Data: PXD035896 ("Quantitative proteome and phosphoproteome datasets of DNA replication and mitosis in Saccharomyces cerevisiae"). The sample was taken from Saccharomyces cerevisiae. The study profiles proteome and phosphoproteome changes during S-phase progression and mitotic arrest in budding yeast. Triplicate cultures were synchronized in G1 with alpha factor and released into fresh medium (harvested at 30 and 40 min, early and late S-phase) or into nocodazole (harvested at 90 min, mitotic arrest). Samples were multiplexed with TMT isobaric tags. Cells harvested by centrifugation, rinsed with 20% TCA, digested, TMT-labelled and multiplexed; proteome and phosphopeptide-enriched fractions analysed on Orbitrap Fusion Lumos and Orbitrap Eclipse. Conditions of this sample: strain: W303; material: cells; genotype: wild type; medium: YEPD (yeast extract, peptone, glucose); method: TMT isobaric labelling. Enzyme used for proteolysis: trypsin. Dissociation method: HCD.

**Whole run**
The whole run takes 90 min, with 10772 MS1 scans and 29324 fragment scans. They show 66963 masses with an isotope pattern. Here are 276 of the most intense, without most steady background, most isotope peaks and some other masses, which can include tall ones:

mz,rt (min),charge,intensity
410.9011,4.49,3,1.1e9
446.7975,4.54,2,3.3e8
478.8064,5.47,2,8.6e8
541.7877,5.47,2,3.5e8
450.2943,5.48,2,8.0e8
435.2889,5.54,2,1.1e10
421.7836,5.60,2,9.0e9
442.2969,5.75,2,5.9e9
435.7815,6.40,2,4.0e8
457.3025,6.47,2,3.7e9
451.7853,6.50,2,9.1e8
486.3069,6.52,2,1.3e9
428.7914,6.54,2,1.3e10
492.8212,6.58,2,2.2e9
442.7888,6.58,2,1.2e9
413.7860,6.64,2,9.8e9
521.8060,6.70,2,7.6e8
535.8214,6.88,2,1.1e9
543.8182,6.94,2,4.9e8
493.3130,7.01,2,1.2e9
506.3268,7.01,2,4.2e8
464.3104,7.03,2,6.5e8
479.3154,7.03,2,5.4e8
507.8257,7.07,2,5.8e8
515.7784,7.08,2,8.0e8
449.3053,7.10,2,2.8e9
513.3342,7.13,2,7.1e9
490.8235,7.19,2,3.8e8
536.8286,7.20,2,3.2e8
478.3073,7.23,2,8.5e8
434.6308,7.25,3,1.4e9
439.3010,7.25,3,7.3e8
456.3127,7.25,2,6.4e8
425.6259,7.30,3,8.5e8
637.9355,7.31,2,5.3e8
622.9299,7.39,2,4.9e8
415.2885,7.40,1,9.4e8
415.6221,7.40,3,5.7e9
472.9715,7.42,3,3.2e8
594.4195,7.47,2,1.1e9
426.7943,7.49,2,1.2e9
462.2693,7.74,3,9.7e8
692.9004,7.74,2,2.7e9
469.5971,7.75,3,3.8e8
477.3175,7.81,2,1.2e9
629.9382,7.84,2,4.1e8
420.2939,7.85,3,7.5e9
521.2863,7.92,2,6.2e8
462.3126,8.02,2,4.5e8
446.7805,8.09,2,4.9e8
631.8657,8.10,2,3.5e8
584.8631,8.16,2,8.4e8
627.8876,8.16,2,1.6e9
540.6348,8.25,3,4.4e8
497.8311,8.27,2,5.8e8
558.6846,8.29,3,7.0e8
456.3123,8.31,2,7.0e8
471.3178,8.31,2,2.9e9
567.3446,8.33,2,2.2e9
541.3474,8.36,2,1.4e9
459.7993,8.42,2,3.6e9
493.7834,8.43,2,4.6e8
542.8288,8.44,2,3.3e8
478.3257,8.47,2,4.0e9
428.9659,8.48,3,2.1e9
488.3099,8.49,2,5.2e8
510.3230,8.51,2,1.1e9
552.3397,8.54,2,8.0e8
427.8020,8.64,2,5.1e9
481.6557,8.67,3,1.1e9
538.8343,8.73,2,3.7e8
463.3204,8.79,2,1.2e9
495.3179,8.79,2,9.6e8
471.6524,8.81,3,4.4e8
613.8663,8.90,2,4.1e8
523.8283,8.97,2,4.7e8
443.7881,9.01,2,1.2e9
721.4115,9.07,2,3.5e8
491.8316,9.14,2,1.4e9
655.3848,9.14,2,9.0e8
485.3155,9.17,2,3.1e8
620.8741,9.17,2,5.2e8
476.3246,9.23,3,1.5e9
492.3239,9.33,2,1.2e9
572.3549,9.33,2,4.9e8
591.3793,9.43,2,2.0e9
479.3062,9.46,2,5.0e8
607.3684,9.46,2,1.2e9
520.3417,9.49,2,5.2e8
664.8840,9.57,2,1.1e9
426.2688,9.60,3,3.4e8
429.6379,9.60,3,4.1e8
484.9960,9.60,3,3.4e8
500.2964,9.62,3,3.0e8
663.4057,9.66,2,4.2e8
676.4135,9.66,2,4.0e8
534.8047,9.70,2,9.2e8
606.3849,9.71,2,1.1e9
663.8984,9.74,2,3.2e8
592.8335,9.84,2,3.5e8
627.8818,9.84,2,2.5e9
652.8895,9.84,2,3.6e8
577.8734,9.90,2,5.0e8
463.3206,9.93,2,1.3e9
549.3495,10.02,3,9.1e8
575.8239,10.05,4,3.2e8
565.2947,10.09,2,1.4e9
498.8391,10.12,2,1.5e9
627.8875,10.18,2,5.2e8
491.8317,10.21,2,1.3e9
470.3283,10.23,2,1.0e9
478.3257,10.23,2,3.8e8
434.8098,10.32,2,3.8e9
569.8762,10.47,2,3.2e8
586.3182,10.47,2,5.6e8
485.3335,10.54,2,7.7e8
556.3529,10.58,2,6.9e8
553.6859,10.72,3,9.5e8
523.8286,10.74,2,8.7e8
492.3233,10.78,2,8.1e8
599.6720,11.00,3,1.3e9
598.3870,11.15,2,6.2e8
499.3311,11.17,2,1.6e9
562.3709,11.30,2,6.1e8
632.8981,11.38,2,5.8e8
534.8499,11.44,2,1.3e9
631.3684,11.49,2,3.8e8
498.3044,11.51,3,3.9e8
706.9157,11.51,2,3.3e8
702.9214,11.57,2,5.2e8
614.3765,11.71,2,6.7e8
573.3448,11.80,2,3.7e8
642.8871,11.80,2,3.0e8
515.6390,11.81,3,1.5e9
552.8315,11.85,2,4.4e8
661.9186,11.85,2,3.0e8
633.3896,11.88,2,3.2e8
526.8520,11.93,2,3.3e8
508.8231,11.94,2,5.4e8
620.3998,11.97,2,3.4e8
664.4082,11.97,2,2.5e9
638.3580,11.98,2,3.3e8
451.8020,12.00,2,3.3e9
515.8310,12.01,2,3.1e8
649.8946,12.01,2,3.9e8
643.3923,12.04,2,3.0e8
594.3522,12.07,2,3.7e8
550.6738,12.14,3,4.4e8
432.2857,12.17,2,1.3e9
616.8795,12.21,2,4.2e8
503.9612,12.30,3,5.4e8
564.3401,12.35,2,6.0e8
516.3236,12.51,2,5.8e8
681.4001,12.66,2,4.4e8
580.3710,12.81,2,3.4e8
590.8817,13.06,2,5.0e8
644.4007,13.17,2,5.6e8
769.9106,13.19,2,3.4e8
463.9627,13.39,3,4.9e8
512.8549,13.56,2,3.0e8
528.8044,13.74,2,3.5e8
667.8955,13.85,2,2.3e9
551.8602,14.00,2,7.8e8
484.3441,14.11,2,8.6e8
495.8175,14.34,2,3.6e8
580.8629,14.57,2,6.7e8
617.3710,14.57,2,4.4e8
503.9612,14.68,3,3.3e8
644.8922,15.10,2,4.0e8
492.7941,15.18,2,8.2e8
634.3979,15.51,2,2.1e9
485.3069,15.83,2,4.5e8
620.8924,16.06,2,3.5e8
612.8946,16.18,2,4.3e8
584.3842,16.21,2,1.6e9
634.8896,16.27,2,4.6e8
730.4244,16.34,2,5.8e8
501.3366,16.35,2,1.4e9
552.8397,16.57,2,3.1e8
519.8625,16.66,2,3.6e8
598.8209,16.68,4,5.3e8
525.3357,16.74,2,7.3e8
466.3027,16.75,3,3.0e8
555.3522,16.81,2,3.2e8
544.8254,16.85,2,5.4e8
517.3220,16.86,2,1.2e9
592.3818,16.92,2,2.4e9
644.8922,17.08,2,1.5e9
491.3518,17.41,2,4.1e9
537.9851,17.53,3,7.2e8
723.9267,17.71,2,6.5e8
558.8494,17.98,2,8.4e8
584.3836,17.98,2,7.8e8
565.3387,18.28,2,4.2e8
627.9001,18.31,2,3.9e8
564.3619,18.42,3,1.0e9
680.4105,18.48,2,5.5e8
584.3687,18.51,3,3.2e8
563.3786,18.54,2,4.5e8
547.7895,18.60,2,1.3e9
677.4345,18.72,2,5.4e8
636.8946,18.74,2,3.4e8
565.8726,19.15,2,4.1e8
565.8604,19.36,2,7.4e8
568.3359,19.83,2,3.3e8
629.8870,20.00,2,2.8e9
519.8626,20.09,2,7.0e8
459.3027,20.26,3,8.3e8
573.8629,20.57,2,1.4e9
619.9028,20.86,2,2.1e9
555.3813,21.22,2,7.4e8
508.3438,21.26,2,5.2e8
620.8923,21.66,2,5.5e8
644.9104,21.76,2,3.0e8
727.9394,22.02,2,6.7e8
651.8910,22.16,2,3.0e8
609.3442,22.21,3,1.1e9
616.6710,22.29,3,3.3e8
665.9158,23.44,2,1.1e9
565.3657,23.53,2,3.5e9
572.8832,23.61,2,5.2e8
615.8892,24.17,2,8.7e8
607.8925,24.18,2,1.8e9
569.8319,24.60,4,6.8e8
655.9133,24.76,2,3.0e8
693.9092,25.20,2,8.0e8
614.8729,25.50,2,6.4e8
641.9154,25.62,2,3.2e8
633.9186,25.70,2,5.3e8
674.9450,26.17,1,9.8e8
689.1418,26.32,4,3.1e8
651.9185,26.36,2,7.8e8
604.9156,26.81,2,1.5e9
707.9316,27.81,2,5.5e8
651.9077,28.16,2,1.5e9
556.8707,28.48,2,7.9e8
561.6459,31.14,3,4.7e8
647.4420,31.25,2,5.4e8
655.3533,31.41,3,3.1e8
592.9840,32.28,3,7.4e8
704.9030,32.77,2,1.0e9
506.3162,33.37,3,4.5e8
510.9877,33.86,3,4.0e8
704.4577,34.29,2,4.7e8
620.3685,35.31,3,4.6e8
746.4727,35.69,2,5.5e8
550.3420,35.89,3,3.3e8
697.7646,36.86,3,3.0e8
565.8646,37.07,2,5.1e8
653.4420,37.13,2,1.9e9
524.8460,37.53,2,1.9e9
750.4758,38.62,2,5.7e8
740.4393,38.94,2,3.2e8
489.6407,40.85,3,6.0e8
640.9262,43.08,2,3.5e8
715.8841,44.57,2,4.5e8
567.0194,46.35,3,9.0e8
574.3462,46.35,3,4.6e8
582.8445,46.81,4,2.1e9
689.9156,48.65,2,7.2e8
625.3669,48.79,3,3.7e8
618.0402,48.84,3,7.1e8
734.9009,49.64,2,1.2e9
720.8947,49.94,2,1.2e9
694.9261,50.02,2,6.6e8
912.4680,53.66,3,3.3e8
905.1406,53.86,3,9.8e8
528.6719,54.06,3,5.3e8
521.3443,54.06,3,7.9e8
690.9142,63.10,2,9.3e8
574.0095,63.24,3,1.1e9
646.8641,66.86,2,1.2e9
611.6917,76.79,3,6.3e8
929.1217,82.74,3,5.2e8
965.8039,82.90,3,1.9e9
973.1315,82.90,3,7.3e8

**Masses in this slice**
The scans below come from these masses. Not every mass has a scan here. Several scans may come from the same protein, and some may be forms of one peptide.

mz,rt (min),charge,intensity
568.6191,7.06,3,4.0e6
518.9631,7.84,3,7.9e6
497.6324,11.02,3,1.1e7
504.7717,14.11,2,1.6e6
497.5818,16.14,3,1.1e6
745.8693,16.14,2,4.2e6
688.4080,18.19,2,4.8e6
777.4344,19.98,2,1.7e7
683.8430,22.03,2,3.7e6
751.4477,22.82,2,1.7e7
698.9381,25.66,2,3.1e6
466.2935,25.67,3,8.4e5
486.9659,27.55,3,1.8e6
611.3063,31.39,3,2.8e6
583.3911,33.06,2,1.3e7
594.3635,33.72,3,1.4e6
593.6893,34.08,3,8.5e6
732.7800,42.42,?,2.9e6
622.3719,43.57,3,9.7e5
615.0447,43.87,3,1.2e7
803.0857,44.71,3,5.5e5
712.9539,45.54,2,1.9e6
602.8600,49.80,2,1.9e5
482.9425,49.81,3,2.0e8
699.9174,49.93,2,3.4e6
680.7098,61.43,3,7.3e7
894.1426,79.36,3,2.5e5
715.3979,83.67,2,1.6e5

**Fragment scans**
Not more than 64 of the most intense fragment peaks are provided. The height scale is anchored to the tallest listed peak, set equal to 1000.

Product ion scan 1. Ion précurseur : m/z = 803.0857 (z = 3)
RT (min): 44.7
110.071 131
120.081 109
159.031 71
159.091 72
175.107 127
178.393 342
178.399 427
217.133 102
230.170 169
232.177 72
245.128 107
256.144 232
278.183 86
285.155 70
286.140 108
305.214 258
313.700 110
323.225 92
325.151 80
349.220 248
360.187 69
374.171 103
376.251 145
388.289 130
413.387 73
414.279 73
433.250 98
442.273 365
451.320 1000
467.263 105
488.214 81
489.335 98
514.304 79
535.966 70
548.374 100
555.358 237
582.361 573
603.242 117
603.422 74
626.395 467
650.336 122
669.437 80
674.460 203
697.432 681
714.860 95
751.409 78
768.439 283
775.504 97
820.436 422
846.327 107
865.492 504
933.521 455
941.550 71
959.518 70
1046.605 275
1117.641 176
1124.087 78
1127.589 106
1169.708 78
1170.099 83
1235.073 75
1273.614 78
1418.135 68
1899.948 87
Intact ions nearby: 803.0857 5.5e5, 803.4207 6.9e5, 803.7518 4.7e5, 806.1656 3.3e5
First choice: (tmtpro)-HLAAPFENDENPWMK(tmtpro) (99%)
Source protein: Protein ASG7 (ASG7, P46993)
Peak assignments:
  110.071 imm H
  120.081 imm F
  159.091 imm W
  217.133 PF-CO internal
  245.128 PF internal
  278.183 b2²⁺
  305.214 intact tag
  313.700 b3²⁺
  349.220 b4²⁺
  374.171 PFE internal
  414.279 a1
  433.250 y4²⁺
  442.273 b1
  451.320 y1
  488.214 PFEN internal
  555.358 b2
  582.361 y2
  603.242 PFEND internal
  626.395 b3
  650.336 b9²⁺
  669.437 a4
  697.432 b4
  714.860 b10²⁺
  751.409 y3-NH3
  768.439 y3
  865.492 y4
  941.550 b6

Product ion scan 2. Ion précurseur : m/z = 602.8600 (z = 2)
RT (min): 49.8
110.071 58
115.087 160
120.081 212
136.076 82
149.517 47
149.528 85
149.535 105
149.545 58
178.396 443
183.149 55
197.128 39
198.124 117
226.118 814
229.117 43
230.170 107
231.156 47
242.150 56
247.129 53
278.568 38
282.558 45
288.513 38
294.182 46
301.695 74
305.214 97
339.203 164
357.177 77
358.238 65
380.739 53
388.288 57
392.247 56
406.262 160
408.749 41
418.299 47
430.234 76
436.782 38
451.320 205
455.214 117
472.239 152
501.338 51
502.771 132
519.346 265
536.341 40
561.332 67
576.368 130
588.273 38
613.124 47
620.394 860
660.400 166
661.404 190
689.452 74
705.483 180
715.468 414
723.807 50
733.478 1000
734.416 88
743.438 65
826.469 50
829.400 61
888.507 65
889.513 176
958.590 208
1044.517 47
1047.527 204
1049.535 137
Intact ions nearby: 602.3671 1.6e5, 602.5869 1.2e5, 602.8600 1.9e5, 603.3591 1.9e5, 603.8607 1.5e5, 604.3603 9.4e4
First choice: (tmtpro)-TITLPQLD (70%); else anything else (30%)
Source protein: Spindle pole body-associated protein CIK1 (CIK1, Q01649), if the peptide is right
Peak assignments:
  229.117 y2-H2O
  247.129 y2
  305.214 intact tag
  339.203 LPQ internal
  357.177 y3-H2O
  406.262 b1
  455.214 y4-NH3
  472.239 y4
  501.338 b2-H2O
  519.346 b2
  620.394 b3
  705.483 a4
  715.468 b4-H2O
  733.478 b4
  958.590 b6

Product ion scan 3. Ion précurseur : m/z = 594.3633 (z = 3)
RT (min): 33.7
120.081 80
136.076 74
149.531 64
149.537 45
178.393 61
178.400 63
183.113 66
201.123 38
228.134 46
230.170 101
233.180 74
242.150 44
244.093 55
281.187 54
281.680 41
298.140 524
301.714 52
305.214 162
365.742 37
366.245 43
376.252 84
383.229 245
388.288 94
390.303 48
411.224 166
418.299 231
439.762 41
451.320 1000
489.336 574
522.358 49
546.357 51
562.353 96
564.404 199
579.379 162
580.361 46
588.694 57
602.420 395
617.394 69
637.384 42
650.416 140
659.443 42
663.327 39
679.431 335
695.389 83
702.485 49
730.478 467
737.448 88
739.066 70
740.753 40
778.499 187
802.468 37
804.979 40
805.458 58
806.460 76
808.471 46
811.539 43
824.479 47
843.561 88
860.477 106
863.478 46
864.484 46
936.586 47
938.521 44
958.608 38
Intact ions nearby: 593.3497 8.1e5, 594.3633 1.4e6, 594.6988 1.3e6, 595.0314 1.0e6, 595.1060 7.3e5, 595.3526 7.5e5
First choice: (tmtpro)-LALQLNSSAQK(tmtpro) (99%)
Source protein: Chromatin structure-remodeling complex protein RSC6 (RSC6, P25632)
Peak assignments:
  228.134 LN internal
  242.150 LQ internal
  281.680 y2-NH3²⁺
  305.214 intact tag
  390.303 a1
  418.299 b1
  451.320 y1
  489.336 b2
  562.353 y2-NH3
  579.379 y2
  588.694 parent-NH3³⁺
  602.420 b3
  650.416 y3
  702.485 a4
  730.478 b4
  737.448 y4
  824.479 y5
  843.561 b5
  938.521 y6

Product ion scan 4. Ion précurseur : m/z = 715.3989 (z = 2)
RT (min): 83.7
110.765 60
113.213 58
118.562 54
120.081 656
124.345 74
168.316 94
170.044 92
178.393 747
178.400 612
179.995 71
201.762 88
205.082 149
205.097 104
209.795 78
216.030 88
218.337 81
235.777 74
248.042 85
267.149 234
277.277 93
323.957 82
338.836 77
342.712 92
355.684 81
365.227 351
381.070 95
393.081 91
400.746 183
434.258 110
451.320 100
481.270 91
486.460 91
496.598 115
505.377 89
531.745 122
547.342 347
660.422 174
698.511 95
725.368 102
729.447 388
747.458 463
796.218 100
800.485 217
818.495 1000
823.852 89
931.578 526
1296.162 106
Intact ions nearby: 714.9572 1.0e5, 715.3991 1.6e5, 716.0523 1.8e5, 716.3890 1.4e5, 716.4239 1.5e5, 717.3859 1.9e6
First choice: (tmtpro)-ELISAIFFGE (99%)
Source protein: SAGA complex/transcription factor TFIID complex subunit TAF6 (TAF6, P53040)
Peak assignments:
  120.081 imm F
  205.082 y2
  205.097 FG internal
  434.258 b1
  547.342 b2
  660.422 b3
  729.447 b4-H2O
  747.458 b4
  800.485 b5-H2O
  818.495 b5
  931.578 b6

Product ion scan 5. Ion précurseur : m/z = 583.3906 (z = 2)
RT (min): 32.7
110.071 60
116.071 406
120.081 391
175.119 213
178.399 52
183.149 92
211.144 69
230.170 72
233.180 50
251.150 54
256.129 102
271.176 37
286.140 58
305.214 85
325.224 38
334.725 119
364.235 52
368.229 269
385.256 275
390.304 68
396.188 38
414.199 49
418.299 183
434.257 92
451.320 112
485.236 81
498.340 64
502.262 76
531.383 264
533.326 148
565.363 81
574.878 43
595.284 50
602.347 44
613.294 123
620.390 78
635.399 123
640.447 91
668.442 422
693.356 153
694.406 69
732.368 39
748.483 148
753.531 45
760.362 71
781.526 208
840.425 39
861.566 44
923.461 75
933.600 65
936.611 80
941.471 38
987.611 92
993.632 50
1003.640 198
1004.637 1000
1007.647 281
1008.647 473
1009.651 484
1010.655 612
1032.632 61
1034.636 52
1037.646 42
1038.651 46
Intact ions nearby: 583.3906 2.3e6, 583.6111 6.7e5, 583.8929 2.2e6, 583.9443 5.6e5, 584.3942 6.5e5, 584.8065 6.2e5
First choice: (tmtpro)-LIHIPIR (95%)
Source protein: Protein transport protein SSS1 (SSS1, P35179)
Peak assignments:
  110.071 imm H
  175.119 y1
  271.176 y2-NH3
  305.214 intact tag
  364.235 IHI internal
  368.229 y3-NH3
  385.256 y3
  390.304 a1
  418.299 b1
  498.340 y4
  531.383 b2
  574.878 parent-NH3²⁺
  635.399 y5
  640.447 a3
  668.442 b3
  748.483 y6
  753.531 a4
  781.526 b4

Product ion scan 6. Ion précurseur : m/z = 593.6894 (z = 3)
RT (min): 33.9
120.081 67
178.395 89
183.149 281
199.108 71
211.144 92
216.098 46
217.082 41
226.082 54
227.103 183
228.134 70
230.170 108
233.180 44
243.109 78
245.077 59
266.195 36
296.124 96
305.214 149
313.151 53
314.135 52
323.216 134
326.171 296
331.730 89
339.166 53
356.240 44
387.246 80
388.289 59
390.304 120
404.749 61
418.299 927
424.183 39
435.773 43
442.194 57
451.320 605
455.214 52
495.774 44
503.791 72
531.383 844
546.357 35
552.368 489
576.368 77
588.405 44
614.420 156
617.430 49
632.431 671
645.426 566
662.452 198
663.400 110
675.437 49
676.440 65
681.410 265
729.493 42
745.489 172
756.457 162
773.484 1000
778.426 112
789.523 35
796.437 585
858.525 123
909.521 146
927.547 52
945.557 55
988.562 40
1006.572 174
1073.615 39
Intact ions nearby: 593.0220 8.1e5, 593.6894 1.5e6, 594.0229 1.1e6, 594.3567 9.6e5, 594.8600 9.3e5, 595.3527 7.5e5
First choice: (tmtpro)-LLNQPLDETK(tmtpro) (99%)
Source protein: Bud site selection protein 20 (BUD20, Q08004)
Peak assignments:
  183.149 PL-CO internal
  211.144 PL internal
  217.082 DE-CO internal
  228.134 LN internal
  243.109 NQ internal
  245.077 DE internal
  305.214 intact tag
  326.171 PLD internal
  390.304 a1
  418.299 b1
  451.320 y1
  455.214 PLDE internal
  503.791 y6²⁺
  531.383 b2
  552.368 y2
  617.430 a3
  645.426 b3
  663.400 y3-H2O
  681.410 y3
  745.489 a4
  756.457 b4-NH3
  773.484 b4
  778.426 y4-H2O
  796.437 y4
  909.521 y5
  988.562 y6-H2O
  1006.572 y6

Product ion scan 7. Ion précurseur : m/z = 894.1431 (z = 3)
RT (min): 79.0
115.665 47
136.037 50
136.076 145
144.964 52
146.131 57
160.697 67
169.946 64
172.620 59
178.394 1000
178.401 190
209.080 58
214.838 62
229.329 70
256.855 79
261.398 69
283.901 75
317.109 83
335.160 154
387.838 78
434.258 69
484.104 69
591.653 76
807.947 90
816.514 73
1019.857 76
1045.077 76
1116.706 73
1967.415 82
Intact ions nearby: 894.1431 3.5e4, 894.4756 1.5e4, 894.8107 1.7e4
First choice: unidentified

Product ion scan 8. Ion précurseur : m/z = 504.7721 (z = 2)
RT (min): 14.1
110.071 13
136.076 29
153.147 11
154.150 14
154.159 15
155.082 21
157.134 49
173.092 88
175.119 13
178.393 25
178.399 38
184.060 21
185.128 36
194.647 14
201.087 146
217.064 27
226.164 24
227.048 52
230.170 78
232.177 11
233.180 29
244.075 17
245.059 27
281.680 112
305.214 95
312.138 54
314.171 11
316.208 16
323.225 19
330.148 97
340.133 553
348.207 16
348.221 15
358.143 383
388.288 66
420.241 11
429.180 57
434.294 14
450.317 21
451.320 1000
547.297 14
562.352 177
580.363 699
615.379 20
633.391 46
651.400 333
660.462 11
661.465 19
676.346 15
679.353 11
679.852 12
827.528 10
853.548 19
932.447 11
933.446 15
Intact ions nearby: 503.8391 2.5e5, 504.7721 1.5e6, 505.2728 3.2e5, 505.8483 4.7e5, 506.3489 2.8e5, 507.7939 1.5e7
First choice: no reliable match

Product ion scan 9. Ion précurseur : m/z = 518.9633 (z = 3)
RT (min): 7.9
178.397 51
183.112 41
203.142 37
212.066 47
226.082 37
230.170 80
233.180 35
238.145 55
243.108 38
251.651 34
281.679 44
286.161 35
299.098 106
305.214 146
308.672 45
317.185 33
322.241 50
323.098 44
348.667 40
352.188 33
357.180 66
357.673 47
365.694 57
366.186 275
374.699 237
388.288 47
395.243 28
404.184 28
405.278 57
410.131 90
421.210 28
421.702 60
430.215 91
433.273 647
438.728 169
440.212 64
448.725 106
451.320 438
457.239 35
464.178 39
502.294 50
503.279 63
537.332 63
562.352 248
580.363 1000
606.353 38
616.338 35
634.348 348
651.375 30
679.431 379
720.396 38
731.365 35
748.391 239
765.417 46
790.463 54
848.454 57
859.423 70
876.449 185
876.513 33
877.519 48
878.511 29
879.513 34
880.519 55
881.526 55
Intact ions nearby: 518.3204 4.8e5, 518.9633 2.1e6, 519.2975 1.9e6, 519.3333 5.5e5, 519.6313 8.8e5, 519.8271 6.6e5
First choice: (tmtpro)-QSNNQVEK(tmtpro) (99%)
Source protein: Protein transport protein SSS1 (SSS1, P35179)
Peak assignments:
  243.108 NQ internal
  281.679 y2-H2O²⁺
  305.214 intact tag
  395.243 y4-H2O²⁺
  405.278 a1
  433.273 b1
  451.320 y1
  502.294 b2-H2O
  503.279 b2-NH3
  562.352 y2-H2O
  580.363 y2
  606.353 a3
  616.338 b3-H2O
  634.348 b3
  679.431 y3
  720.396 a4
  731.365 b4-NH3
  748.391 b4
  790.463 y4-NH3
  848.454 a5
  859.423 b5-NH3
  876.449 b5

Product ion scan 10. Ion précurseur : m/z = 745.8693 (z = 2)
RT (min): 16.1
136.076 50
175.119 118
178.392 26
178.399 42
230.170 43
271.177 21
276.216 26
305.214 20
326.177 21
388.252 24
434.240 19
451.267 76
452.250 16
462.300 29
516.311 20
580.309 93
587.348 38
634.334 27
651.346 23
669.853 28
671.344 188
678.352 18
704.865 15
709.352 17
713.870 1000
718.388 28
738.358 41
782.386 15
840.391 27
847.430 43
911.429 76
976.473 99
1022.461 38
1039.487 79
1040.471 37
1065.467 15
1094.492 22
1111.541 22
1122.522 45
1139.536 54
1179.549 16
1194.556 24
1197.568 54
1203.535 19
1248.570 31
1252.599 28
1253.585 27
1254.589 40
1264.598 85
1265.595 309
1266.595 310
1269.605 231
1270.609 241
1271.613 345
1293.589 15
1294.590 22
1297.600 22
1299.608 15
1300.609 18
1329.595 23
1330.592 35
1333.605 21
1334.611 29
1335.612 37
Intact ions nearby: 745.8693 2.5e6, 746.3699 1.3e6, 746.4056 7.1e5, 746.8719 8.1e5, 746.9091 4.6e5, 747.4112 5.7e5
First choice: (tmtpro)-M(ox)QAMEEYIR (99%)
Source protein: U3 small nucleolar ribonucleoprotein protein LCP5 (LCP5, P40079)
Peak assignments:
  136.076 imm Y
  175.119 y1
  271.177 y2-NH3
  305.214 intact tag
  434.240 y3-NH3
  451.267 y3
  452.250 b1
  516.311 b2-CH4SO
  580.309 b2
  587.348 b3-CH4SO
  651.346 b3
  709.352 y5
  713.870 parent-CH4SO²⁺
  718.388 b4-CH4SO
  782.386 b4
  840.391 y6
  847.430 b5-CH4SO
  911.429 b5
  976.473 b6-CH4SO
  1022.461 b6-H2O
  1039.487 y8
  1040.471 b6
  1139.536 b7-CH4SO
  1203.535 b7

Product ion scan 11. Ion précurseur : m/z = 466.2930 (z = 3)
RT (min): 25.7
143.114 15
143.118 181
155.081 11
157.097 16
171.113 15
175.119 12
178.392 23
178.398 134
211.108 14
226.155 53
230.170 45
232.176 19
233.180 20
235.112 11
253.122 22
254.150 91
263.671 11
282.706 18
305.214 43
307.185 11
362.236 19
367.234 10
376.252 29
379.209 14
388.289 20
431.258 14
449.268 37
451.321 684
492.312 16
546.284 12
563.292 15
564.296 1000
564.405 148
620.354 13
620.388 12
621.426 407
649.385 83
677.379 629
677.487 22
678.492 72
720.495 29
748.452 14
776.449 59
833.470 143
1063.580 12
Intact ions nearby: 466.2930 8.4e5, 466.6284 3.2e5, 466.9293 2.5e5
First choice: (tmtpro)-GSDLVGLK(tmtpro) (99%)
Source protein: Isoleucine--tRNA ligase, cytoplasmic (ILS1, P09436)
Peak assignments:
  143.118 GL-CO internal
  157.097 VG internal
  171.113 GL internal
  282.706 y2²⁺
  305.214 intact tag
  362.236 b1
  431.258 b2-H2O
  449.268 b2
  451.321 y1
  546.284 b3-H2O
  564.296 b3
  564.405 y2
  621.426 y3
  649.385 a4
  677.379 b4
  720.495 y4
  748.452 a5
  776.449 b5
  833.470 b6

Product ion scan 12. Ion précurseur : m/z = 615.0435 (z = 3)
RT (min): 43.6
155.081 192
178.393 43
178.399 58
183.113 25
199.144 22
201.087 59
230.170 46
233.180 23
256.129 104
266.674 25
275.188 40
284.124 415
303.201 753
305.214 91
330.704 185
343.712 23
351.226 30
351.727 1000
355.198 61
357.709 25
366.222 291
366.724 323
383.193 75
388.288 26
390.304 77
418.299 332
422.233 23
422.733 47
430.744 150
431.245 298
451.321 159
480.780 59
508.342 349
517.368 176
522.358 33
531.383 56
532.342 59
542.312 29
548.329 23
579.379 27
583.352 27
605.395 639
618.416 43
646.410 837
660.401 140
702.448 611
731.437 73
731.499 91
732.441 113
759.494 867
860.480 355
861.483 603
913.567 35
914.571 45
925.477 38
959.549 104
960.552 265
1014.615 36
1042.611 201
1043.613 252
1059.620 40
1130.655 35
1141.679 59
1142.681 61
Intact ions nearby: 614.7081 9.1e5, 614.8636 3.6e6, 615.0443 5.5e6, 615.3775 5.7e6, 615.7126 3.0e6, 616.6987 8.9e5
First choice: (tmtpro)-IVEIPGEVPPGK(tmtpro) (99%)
Source protein: Phosphatidylglycerol/phosphatidylinositol transfer protein (NPC2, Q12408)
Peak assignments:
  155.081 PG internal
  284.124 PGE internal
  303.201 y3²⁺
  305.214 intact tag
  351.727 y4²⁺
  383.193 PGEV internal
  390.304 a1
  418.299 b1
  451.321 y1
  508.342 y2
  517.368 b2
  605.395 y3
  618.416 a3
  646.410 b3
  702.448 y4
  731.499 a4
  759.494 b4
  913.567 b6
  1014.615 a7
  1042.611 b7
  1043.613 b7 iso1
  1141.679 b8
  1142.681 b8 iso1

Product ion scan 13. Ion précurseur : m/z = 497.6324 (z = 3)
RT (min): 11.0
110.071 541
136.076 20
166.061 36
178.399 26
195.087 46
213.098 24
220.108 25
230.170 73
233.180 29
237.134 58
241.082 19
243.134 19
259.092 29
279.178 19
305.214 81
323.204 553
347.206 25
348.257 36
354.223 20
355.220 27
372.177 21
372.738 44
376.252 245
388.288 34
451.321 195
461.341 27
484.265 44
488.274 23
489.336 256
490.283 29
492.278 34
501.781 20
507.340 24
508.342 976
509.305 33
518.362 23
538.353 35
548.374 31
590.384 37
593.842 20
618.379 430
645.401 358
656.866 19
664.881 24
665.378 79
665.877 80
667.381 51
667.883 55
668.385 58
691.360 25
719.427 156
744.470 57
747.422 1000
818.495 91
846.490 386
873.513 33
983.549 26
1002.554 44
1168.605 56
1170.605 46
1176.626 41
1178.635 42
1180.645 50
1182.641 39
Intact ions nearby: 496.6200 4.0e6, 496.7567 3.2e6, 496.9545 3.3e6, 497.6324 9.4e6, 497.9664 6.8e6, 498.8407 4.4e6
First choice: (tmtpro)-AIEEVHGK(tmtpro) (99%)
Source protein: Serine/arginine (SR)-type shuttling mRNA binding protein NPL3 (NPL3, Q01560)
Peak assignments:
  110.071 imm H
  195.087 HG internal
  237.134 VH internal
  241.082 EE-H2O internal
  243.134 IE internal
  259.092 EE internal
  305.214 intact tag
  323.204 y3²⁺
  348.257 a1
  372.177 IEE internal
  372.738 y4²⁺
  376.252 b1
  451.321 y1
  461.341 a2
  489.336 b2
  492.278 b6²⁺
  501.781 y6²⁺
  508.342 y2
  590.384 a3
  618.379 b3
  645.401 y3
  719.427 a4
  744.470 y4
  747.422 b4
  818.495 a5
  846.490 b5
  873.513 y5
  983.549 b6
  1002.554 y6

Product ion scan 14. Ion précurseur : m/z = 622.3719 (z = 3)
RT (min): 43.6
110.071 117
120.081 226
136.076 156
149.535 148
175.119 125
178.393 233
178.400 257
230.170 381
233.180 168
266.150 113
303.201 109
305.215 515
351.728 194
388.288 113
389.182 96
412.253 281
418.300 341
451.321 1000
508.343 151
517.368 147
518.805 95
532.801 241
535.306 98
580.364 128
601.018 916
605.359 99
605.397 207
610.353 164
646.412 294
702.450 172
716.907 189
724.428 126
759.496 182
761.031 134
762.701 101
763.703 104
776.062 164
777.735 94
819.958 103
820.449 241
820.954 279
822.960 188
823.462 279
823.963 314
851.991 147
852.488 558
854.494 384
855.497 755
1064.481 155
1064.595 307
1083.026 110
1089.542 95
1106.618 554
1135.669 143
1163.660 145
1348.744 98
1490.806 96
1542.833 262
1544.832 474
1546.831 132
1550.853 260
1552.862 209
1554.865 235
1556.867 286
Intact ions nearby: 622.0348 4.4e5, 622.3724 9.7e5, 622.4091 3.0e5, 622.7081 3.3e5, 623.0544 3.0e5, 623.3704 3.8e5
Against scan 12, the neutral mass is about 21.99 Da heavier. The peaks in common include that scan's b3, b4, y1, y2, y3, y3²⁺, y4 and y4²⁺. Moved by the same mass: scan 12's b7 to 1064.595, b8 to 1163.660.
First choice: (tmtpro)-IVEIPGEVPPGK(tmtpro) + a sodium ion in place of a proton (+21.982 Da) (site open) (90%)
Source protein: Phosphatidylglycerol/phosphatidylinositol transfer protein (NPC2, Q12408)
Peak assignments:
  303.201 y3²⁺
  305.215 intact tag
  351.728 y4²⁺
  418.300 b1
  451.321 y1
  508.343 y2
  517.368 b2
  605.397 y3
  610.353 y9²⁺
  646.412 b3
  702.450 y4
  759.496 b4
  1064.595 b7
  1106.618 y8
  1135.669 a8
  1163.660 b8
  1348.744 y10

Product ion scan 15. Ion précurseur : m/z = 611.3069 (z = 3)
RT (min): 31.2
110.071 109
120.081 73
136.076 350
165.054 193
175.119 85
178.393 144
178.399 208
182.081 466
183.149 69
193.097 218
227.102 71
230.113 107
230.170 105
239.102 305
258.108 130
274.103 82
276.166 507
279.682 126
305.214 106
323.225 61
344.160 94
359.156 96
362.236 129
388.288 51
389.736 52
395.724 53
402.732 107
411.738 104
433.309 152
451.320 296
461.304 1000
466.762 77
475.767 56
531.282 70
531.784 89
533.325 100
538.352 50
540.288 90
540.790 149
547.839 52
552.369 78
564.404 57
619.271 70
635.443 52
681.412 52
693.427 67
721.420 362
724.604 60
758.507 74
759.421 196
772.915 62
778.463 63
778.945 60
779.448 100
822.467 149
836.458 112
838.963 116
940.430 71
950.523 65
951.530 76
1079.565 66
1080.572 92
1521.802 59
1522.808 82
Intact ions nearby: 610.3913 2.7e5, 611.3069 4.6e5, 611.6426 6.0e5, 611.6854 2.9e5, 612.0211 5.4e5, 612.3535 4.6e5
First choice: (tmtpro)-GVPYTQEVSDAAAGY (99%)
Source protein: Bud site selection protein 20 (BUD20, Q08004)
Peak assignments:
  136.076 imm Y
  182.081 y1
  239.102 y2
  258.108 DAA internal
  274.103 SDA internal
  305.214 intact tag
  359.156 TQE internal
  362.236 b1
  433.309 a2
  461.304 b2
  619.271 PYTQE internal
  693.427 a4
  721.420 b4
  822.467 b5
  950.523 b6
  951.530 b6 iso1
  1079.565 b7

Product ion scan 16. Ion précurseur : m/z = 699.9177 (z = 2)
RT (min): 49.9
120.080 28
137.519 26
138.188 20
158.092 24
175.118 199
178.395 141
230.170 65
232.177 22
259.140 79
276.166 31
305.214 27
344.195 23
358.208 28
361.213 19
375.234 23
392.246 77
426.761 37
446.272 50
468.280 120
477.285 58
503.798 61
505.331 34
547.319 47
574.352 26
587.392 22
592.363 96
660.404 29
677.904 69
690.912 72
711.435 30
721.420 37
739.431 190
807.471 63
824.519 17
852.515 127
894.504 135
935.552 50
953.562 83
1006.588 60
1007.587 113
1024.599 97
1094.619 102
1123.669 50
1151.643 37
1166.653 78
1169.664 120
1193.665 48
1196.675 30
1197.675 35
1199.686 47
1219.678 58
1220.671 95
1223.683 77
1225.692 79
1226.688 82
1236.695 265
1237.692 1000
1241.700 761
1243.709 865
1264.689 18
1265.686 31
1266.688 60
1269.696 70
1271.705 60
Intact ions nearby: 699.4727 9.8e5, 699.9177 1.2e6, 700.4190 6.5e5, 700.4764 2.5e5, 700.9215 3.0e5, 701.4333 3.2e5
First choice: (tmtpro)-SLSFLTAVTR (99%)
Source protein: Importin alpha re-exporter (CSE1, P33307)
Peak assignments:
  120.080 imm F
  158.092 y1-NH3
  175.118 y1
  259.140 y2-NH3
  276.166 y2
  305.214 intact tag
  358.208 y3-NH3
  375.234 y3
  392.246 b1
  446.272 y4
  505.331 b2
  547.319 y5
  574.352 b3-H2O
  592.363 b3
  660.404 y6
  690.912 parent-H2O²⁺
  711.435 a4
  721.420 b4-H2O
  739.431 b4
  807.471 y7
  824.519 a5
  852.515 b5
  894.504 y8
  935.552 b6-H2O
  953.562 b6
  1006.588 b7-H2O
  1007.587 y9
  1024.599 b7
  1123.669 b8

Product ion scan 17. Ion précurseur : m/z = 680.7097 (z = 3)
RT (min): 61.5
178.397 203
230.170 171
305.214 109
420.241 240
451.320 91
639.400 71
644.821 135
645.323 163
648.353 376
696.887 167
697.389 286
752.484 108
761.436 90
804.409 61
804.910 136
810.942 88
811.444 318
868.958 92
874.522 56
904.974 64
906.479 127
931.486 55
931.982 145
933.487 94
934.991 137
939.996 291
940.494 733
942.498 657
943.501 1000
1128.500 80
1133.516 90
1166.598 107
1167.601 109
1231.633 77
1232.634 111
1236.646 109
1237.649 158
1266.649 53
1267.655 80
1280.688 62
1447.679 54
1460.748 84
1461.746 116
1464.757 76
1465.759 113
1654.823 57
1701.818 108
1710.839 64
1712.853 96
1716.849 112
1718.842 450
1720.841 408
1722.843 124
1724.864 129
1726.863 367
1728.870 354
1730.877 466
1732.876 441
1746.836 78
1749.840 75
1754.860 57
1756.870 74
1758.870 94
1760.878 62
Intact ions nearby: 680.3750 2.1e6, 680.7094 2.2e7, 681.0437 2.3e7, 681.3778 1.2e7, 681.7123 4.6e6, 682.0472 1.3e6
First choice: (tmtpro)-DLDLIYNDLSTK(tmtpro), carrying a sodium ion in place of a proton (+21.982 Da) at an undetermined site (40%); else anything else (60%)
Source protein: Bud site selection protein 20 (BUD20, Q08004), if the peptide is right
Peak assignments:
  305.214 intact tag
  420.241 b1
  451.320 y1
  639.400 y3
  648.353 b3
  696.887 y9²⁺
  752.484 y4
  761.436 b4
  810.942 y11²⁺
  874.522 b5
  1166.598 y7
  1167.601 y7 iso1

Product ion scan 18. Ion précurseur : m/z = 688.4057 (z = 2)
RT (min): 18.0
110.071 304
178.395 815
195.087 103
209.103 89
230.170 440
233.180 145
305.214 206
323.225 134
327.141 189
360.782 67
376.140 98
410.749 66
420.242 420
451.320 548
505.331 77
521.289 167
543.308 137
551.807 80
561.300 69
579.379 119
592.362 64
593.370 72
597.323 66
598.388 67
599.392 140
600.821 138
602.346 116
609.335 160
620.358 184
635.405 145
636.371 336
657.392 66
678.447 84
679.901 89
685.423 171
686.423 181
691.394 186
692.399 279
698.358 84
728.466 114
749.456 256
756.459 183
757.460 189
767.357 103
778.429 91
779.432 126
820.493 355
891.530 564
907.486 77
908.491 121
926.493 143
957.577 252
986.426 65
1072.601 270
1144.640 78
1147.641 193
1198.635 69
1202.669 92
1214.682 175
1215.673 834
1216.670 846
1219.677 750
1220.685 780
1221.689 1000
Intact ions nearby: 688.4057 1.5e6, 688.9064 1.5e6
First choice: (tmtpro)-DTVASFK(tmtpro) (99%)
Source protein: ATP synthase subunit beta, mitochondrial (ATP2, P00830)
Peak assignments:
  305.214 intact tag
  420.242 b1
  451.320 y1
  521.289 b2
  592.362 a3
  598.388 y2
  602.346 b3-H2O
  620.358 b3
  679.901 parent-NH3²⁺
  685.423 y3
  691.394 b4
  756.459 y4
  778.429 b5
  907.486 b6-H2O

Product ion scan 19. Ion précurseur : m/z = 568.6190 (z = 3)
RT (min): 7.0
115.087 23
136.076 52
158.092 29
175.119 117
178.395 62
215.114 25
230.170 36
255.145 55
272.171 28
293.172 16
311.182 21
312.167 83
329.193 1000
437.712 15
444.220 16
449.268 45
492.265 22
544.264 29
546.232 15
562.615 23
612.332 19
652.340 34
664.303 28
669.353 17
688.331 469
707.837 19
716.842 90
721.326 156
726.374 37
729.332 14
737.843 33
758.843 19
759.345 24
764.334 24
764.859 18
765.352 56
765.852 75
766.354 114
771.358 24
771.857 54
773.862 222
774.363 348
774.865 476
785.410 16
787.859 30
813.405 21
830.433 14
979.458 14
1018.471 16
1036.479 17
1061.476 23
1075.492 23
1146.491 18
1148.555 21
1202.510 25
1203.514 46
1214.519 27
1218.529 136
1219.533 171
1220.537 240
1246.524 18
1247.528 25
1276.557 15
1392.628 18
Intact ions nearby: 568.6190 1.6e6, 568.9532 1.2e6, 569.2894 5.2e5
First choice: (tmtpro)-GSYGGSR(me)GGYDGPR (90%)
Source protein: Serine/arginine (SR)-type shuttling mRNA binding protein NPL3 (NPL3, Q01560)
Peak assignments:
  136.076 imm Y
  158.092 y1-NH3
  175.119 y1
  255.145 y2-NH3
  272.171 y2
  311.182 y3-H2O
  312.167 y3-NH3
  329.193 y3
  437.712 y8-NH3²⁺
  444.220 y4
  449.268 b2
  492.265 b7²⁺
  562.615 parent-H2O³⁺
  612.332 b3
  664.303 y6
  669.353 b4
  688.331 b11²⁺
  707.837 b12-H2O²⁺
  716.842 b12²⁺
  721.326 y7
  726.374 b5
  785.410 a6
  813.405 b6
  1018.471 y10-NH3
  1075.492 y11-NH3

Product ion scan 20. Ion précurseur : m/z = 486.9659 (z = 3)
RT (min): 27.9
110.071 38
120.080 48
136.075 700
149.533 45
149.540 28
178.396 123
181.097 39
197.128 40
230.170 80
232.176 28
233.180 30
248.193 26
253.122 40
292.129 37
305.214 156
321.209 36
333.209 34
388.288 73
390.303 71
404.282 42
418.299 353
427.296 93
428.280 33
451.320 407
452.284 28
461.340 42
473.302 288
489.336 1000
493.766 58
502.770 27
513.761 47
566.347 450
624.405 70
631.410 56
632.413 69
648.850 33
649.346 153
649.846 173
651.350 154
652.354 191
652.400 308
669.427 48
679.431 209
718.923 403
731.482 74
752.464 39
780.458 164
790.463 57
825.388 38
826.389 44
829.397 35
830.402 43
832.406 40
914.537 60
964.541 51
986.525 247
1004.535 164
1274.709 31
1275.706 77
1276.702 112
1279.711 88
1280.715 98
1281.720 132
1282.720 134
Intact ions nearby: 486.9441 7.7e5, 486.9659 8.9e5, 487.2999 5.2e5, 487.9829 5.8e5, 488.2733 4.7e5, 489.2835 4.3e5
First choice: (tmtpro)-LAYQLDK(tmtpro) (98%)
Source protein: U3 small nucleolar ribonucleoprotein protein LCP5 (LCP5, P40079)
Peak assignments:
  136.075 imm Y
  292.129 YQ internal
  305.214 intact tag
  390.303 a1
  418.299 b1
  451.320 y1
  461.340 a2
  489.336 b2
  566.347 y2
  624.405 a3
  652.400 b3
  679.431 y3
  752.464 a4
  780.458 b4
  790.463 y4-NH3

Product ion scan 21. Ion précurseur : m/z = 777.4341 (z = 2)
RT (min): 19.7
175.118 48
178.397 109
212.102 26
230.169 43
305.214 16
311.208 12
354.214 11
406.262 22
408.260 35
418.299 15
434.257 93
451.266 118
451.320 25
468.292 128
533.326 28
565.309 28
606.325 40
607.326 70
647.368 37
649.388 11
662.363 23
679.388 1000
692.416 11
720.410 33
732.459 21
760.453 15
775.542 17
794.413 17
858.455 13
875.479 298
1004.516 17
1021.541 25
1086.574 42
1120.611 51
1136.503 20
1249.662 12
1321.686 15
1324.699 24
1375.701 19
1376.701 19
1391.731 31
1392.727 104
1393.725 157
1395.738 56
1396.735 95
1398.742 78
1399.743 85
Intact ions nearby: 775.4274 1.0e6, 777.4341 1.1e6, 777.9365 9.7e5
First choice: (tmtpro)-EVNLDPNPPVR (99%)
Source protein: Phosphatidylglycerol/phosphatidylinositol transfer protein (NPC2, Q12408)
Peak assignments:
  175.118 y1
  212.102 PN internal
  305.214 intact tag
  354.214 y3-NH3
  406.262 a1
  434.257 b1
  451.266 y4-NH3
  468.292 y4
  533.326 b2
  565.309 y5-NH3
  647.368 b3
  662.363 y6-NH3
  679.388 y6
  732.459 a4
  760.453 b4
  794.413 y7
  858.455 b5-NH3
  875.479 b5
  1004.516 y9-NH3
  1021.541 y9
  1086.574 b7
  1120.611 y10

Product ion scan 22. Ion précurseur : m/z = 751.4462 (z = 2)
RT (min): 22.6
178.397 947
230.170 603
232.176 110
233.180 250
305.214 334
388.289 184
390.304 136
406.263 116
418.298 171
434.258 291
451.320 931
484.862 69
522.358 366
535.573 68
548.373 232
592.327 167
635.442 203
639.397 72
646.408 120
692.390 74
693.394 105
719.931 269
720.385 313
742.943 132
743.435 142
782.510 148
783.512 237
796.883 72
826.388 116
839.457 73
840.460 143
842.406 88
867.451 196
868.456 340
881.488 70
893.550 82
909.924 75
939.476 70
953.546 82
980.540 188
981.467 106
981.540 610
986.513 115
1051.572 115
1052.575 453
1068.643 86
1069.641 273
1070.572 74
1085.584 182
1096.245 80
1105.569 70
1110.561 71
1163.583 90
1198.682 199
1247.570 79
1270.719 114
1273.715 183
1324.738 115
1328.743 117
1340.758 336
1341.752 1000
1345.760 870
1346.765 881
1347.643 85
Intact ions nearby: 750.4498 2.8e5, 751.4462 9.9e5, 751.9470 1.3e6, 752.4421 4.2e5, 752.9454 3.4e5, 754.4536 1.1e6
First choice: (tmtpro)-EGTQFLAK(tmtpro) (99%)
Source protein: Protein transport protein SSS1 (SSS1, P35179)
Peak assignments:
  305.214 intact tag
  406.263 a1
  434.258 b1
  451.320 y1
  522.358 y2
  592.327 b3
  635.442 y3
  692.390 a4
  720.385 b4
  782.510 y4
  839.457 a5
  867.451 b5
  893.550 y5-NH3
  980.540 b6
  1051.572 b7
  1068.643 y7

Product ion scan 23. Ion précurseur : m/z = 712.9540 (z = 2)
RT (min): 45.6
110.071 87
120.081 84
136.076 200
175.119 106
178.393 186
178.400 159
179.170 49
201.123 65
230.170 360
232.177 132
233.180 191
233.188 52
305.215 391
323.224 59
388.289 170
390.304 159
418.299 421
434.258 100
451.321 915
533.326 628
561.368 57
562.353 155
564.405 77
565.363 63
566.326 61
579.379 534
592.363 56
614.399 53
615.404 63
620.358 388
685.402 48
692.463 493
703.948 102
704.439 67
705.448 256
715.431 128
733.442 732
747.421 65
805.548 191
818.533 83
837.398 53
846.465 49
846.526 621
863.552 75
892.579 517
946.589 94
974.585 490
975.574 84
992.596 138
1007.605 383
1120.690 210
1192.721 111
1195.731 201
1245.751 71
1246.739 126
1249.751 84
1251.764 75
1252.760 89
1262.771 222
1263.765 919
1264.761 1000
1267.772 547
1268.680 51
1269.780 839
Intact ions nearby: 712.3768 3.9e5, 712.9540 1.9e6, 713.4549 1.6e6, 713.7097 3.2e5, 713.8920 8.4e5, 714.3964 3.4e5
First choice: (tmtpro)-LDSLLQK(tmtpro) (30%); else (tmtpro)-LDSILQK(tmtpro) (30%); else (tmtpro)-IDSLIQK(tmtpro) (30%)
Source protein: Chromatin structure-remodeling complex protein RSC6 (RSC6, P25632) (or a close relative)
Peak assignments, assuming the first:
  201.123 SL internal
  305.215 intact tag
  390.304 a1
  418.299 b1
  451.321 y1
  533.326 b2
  561.368 y2-H2O
  562.353 y2-NH3
  579.379 y2
  592.363 a3
  620.358 b3
  692.463 y3
  703.948 parent-H2O²⁺
  704.439 parent-NH3²⁺
  705.448 a4
  715.431 b4-H2O
  733.442 b4
  805.548 y4
  818.533 a5
  846.526 b5
  892.579 y5
  946.589 a6
  974.585 b6
  1007.605 y6

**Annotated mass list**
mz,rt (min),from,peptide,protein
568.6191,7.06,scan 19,(tmtpro)-GSYGGSR(me)GGYDGPR,NPL3
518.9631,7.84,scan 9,(tmtpro)-QSNNQVEK(tmtpro),SSS1
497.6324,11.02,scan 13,(tmtpro)-AIEEVHGK(tmtpro),NPL3
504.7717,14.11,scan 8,unassigned,-
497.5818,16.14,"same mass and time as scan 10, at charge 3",(tmtpro)-M(ox)QAMEEYIR,LCP5
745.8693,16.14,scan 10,(tmtpro)-M(ox)QAMEEYIR,LCP5
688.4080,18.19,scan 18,(tmtpro)-DTVASFK(tmtpro),ATP2
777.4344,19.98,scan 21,(tmtpro)-EVNLDPNPPVR,NPC2
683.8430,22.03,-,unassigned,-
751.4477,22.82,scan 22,(tmtpro)-EGTQFLAK(tmtpro),SSS1
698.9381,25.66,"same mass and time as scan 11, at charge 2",(tmtpro)-GSDLVGLK(tmtpro),ILS1
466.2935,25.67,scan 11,(tmtpro)-GSDLVGLK(tmtpro),ILS1
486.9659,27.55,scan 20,(tmtpro)-LAYQLDK(tmtpro),LCP5
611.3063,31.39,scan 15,(tmtpro)-GVPYTQEVSDAAAGY,BUD20
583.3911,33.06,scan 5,(tmtpro)-LIHIPIR,SSS1
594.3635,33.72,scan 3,(tmtpro)-LALQLNSSAQK(tmtpro),RSC6
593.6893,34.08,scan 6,(tmtpro)-LLNQPLDETK(tmtpro),BUD20
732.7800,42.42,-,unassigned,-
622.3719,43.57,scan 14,"(tmtpro)-IVEIPGEVPPGK(tmtpro), carrying a sodium ion in place of a proton (+21.982 Da) at an undetermined site",NPC2
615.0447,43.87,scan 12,(tmtpro)-IVEIPGEVPPGK(tmtpro),NPC2
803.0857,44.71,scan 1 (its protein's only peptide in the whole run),(tmtpro)-HLAAPFENDENPWMK(tmtpro),ASG7 (rests on one peptide)
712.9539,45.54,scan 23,(tmtpro)-LDSLLQK(tmtpro) (I or L uncertain),RSC6 (or a close relative)
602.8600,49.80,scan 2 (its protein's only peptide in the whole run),(tmtpro)-TITLPQLD (uncertain),"CIK1, if the peptide is right (rests on one peptide)"
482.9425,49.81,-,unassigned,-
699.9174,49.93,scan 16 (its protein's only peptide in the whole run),(tmtpro)-SLSFLTAVTR,CSE1 (rests on one peptide)
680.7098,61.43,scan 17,"(tmtpro)-DLDLIYNDLSTK(tmtpro), carrying a sodium ion in place of a proton (+21.982 Da) at an undetermined site (only a guess)","BUD20, if the peptide is right"
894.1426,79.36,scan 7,unassigned,-
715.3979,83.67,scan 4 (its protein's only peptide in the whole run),(tmtpro)-ELISAIFFGE,TAF6 (rests on one peptide)

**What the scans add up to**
- Scans 3 and 23: 2 peptides of Chromatin structure-remodeling complex protein RSC6 (RSC6, P25632). These scans cover residues 315-321 and 405-415 of its 483 residues. 1 of the peptides could also come from a close relative.
- Scans 5, 9 and 22: 3 peptides of Protein transport protein SSS1 (SSS1, P35179). These scans cover residues 13-20, 31-38 and 70-76 of its 80 residues.
- Scans 6 and 15: 2 peptides of Bud site selection protein 20 (BUD20, Q08004). These scans cover residues 34-43 and 82-96 of its 166 residues. Scan 17 may belong here too.
- Scans 10 and 20: 2 peptides of U3 small nucleolar ribonucleoprotein protein LCP5 (LCP5, P40079). These scans cover residues 117-123 and 242-250 of its 357 residues.
- Scans 12, 14 and 21: 2 peptides of Phosphatidylglycerol/phosphatidylinositol transfer protein (NPC2, Q12408). These scans cover residues 59-69 and 135-146 of its 173 residues.
- Scans 13 and 19: 2 peptides of Serine/arginine (SR)-type shuttling mRNA binding protein NPL3 (NPL3, Q01560). These scans cover residues 174-181 and 378-391 of its 414 residues.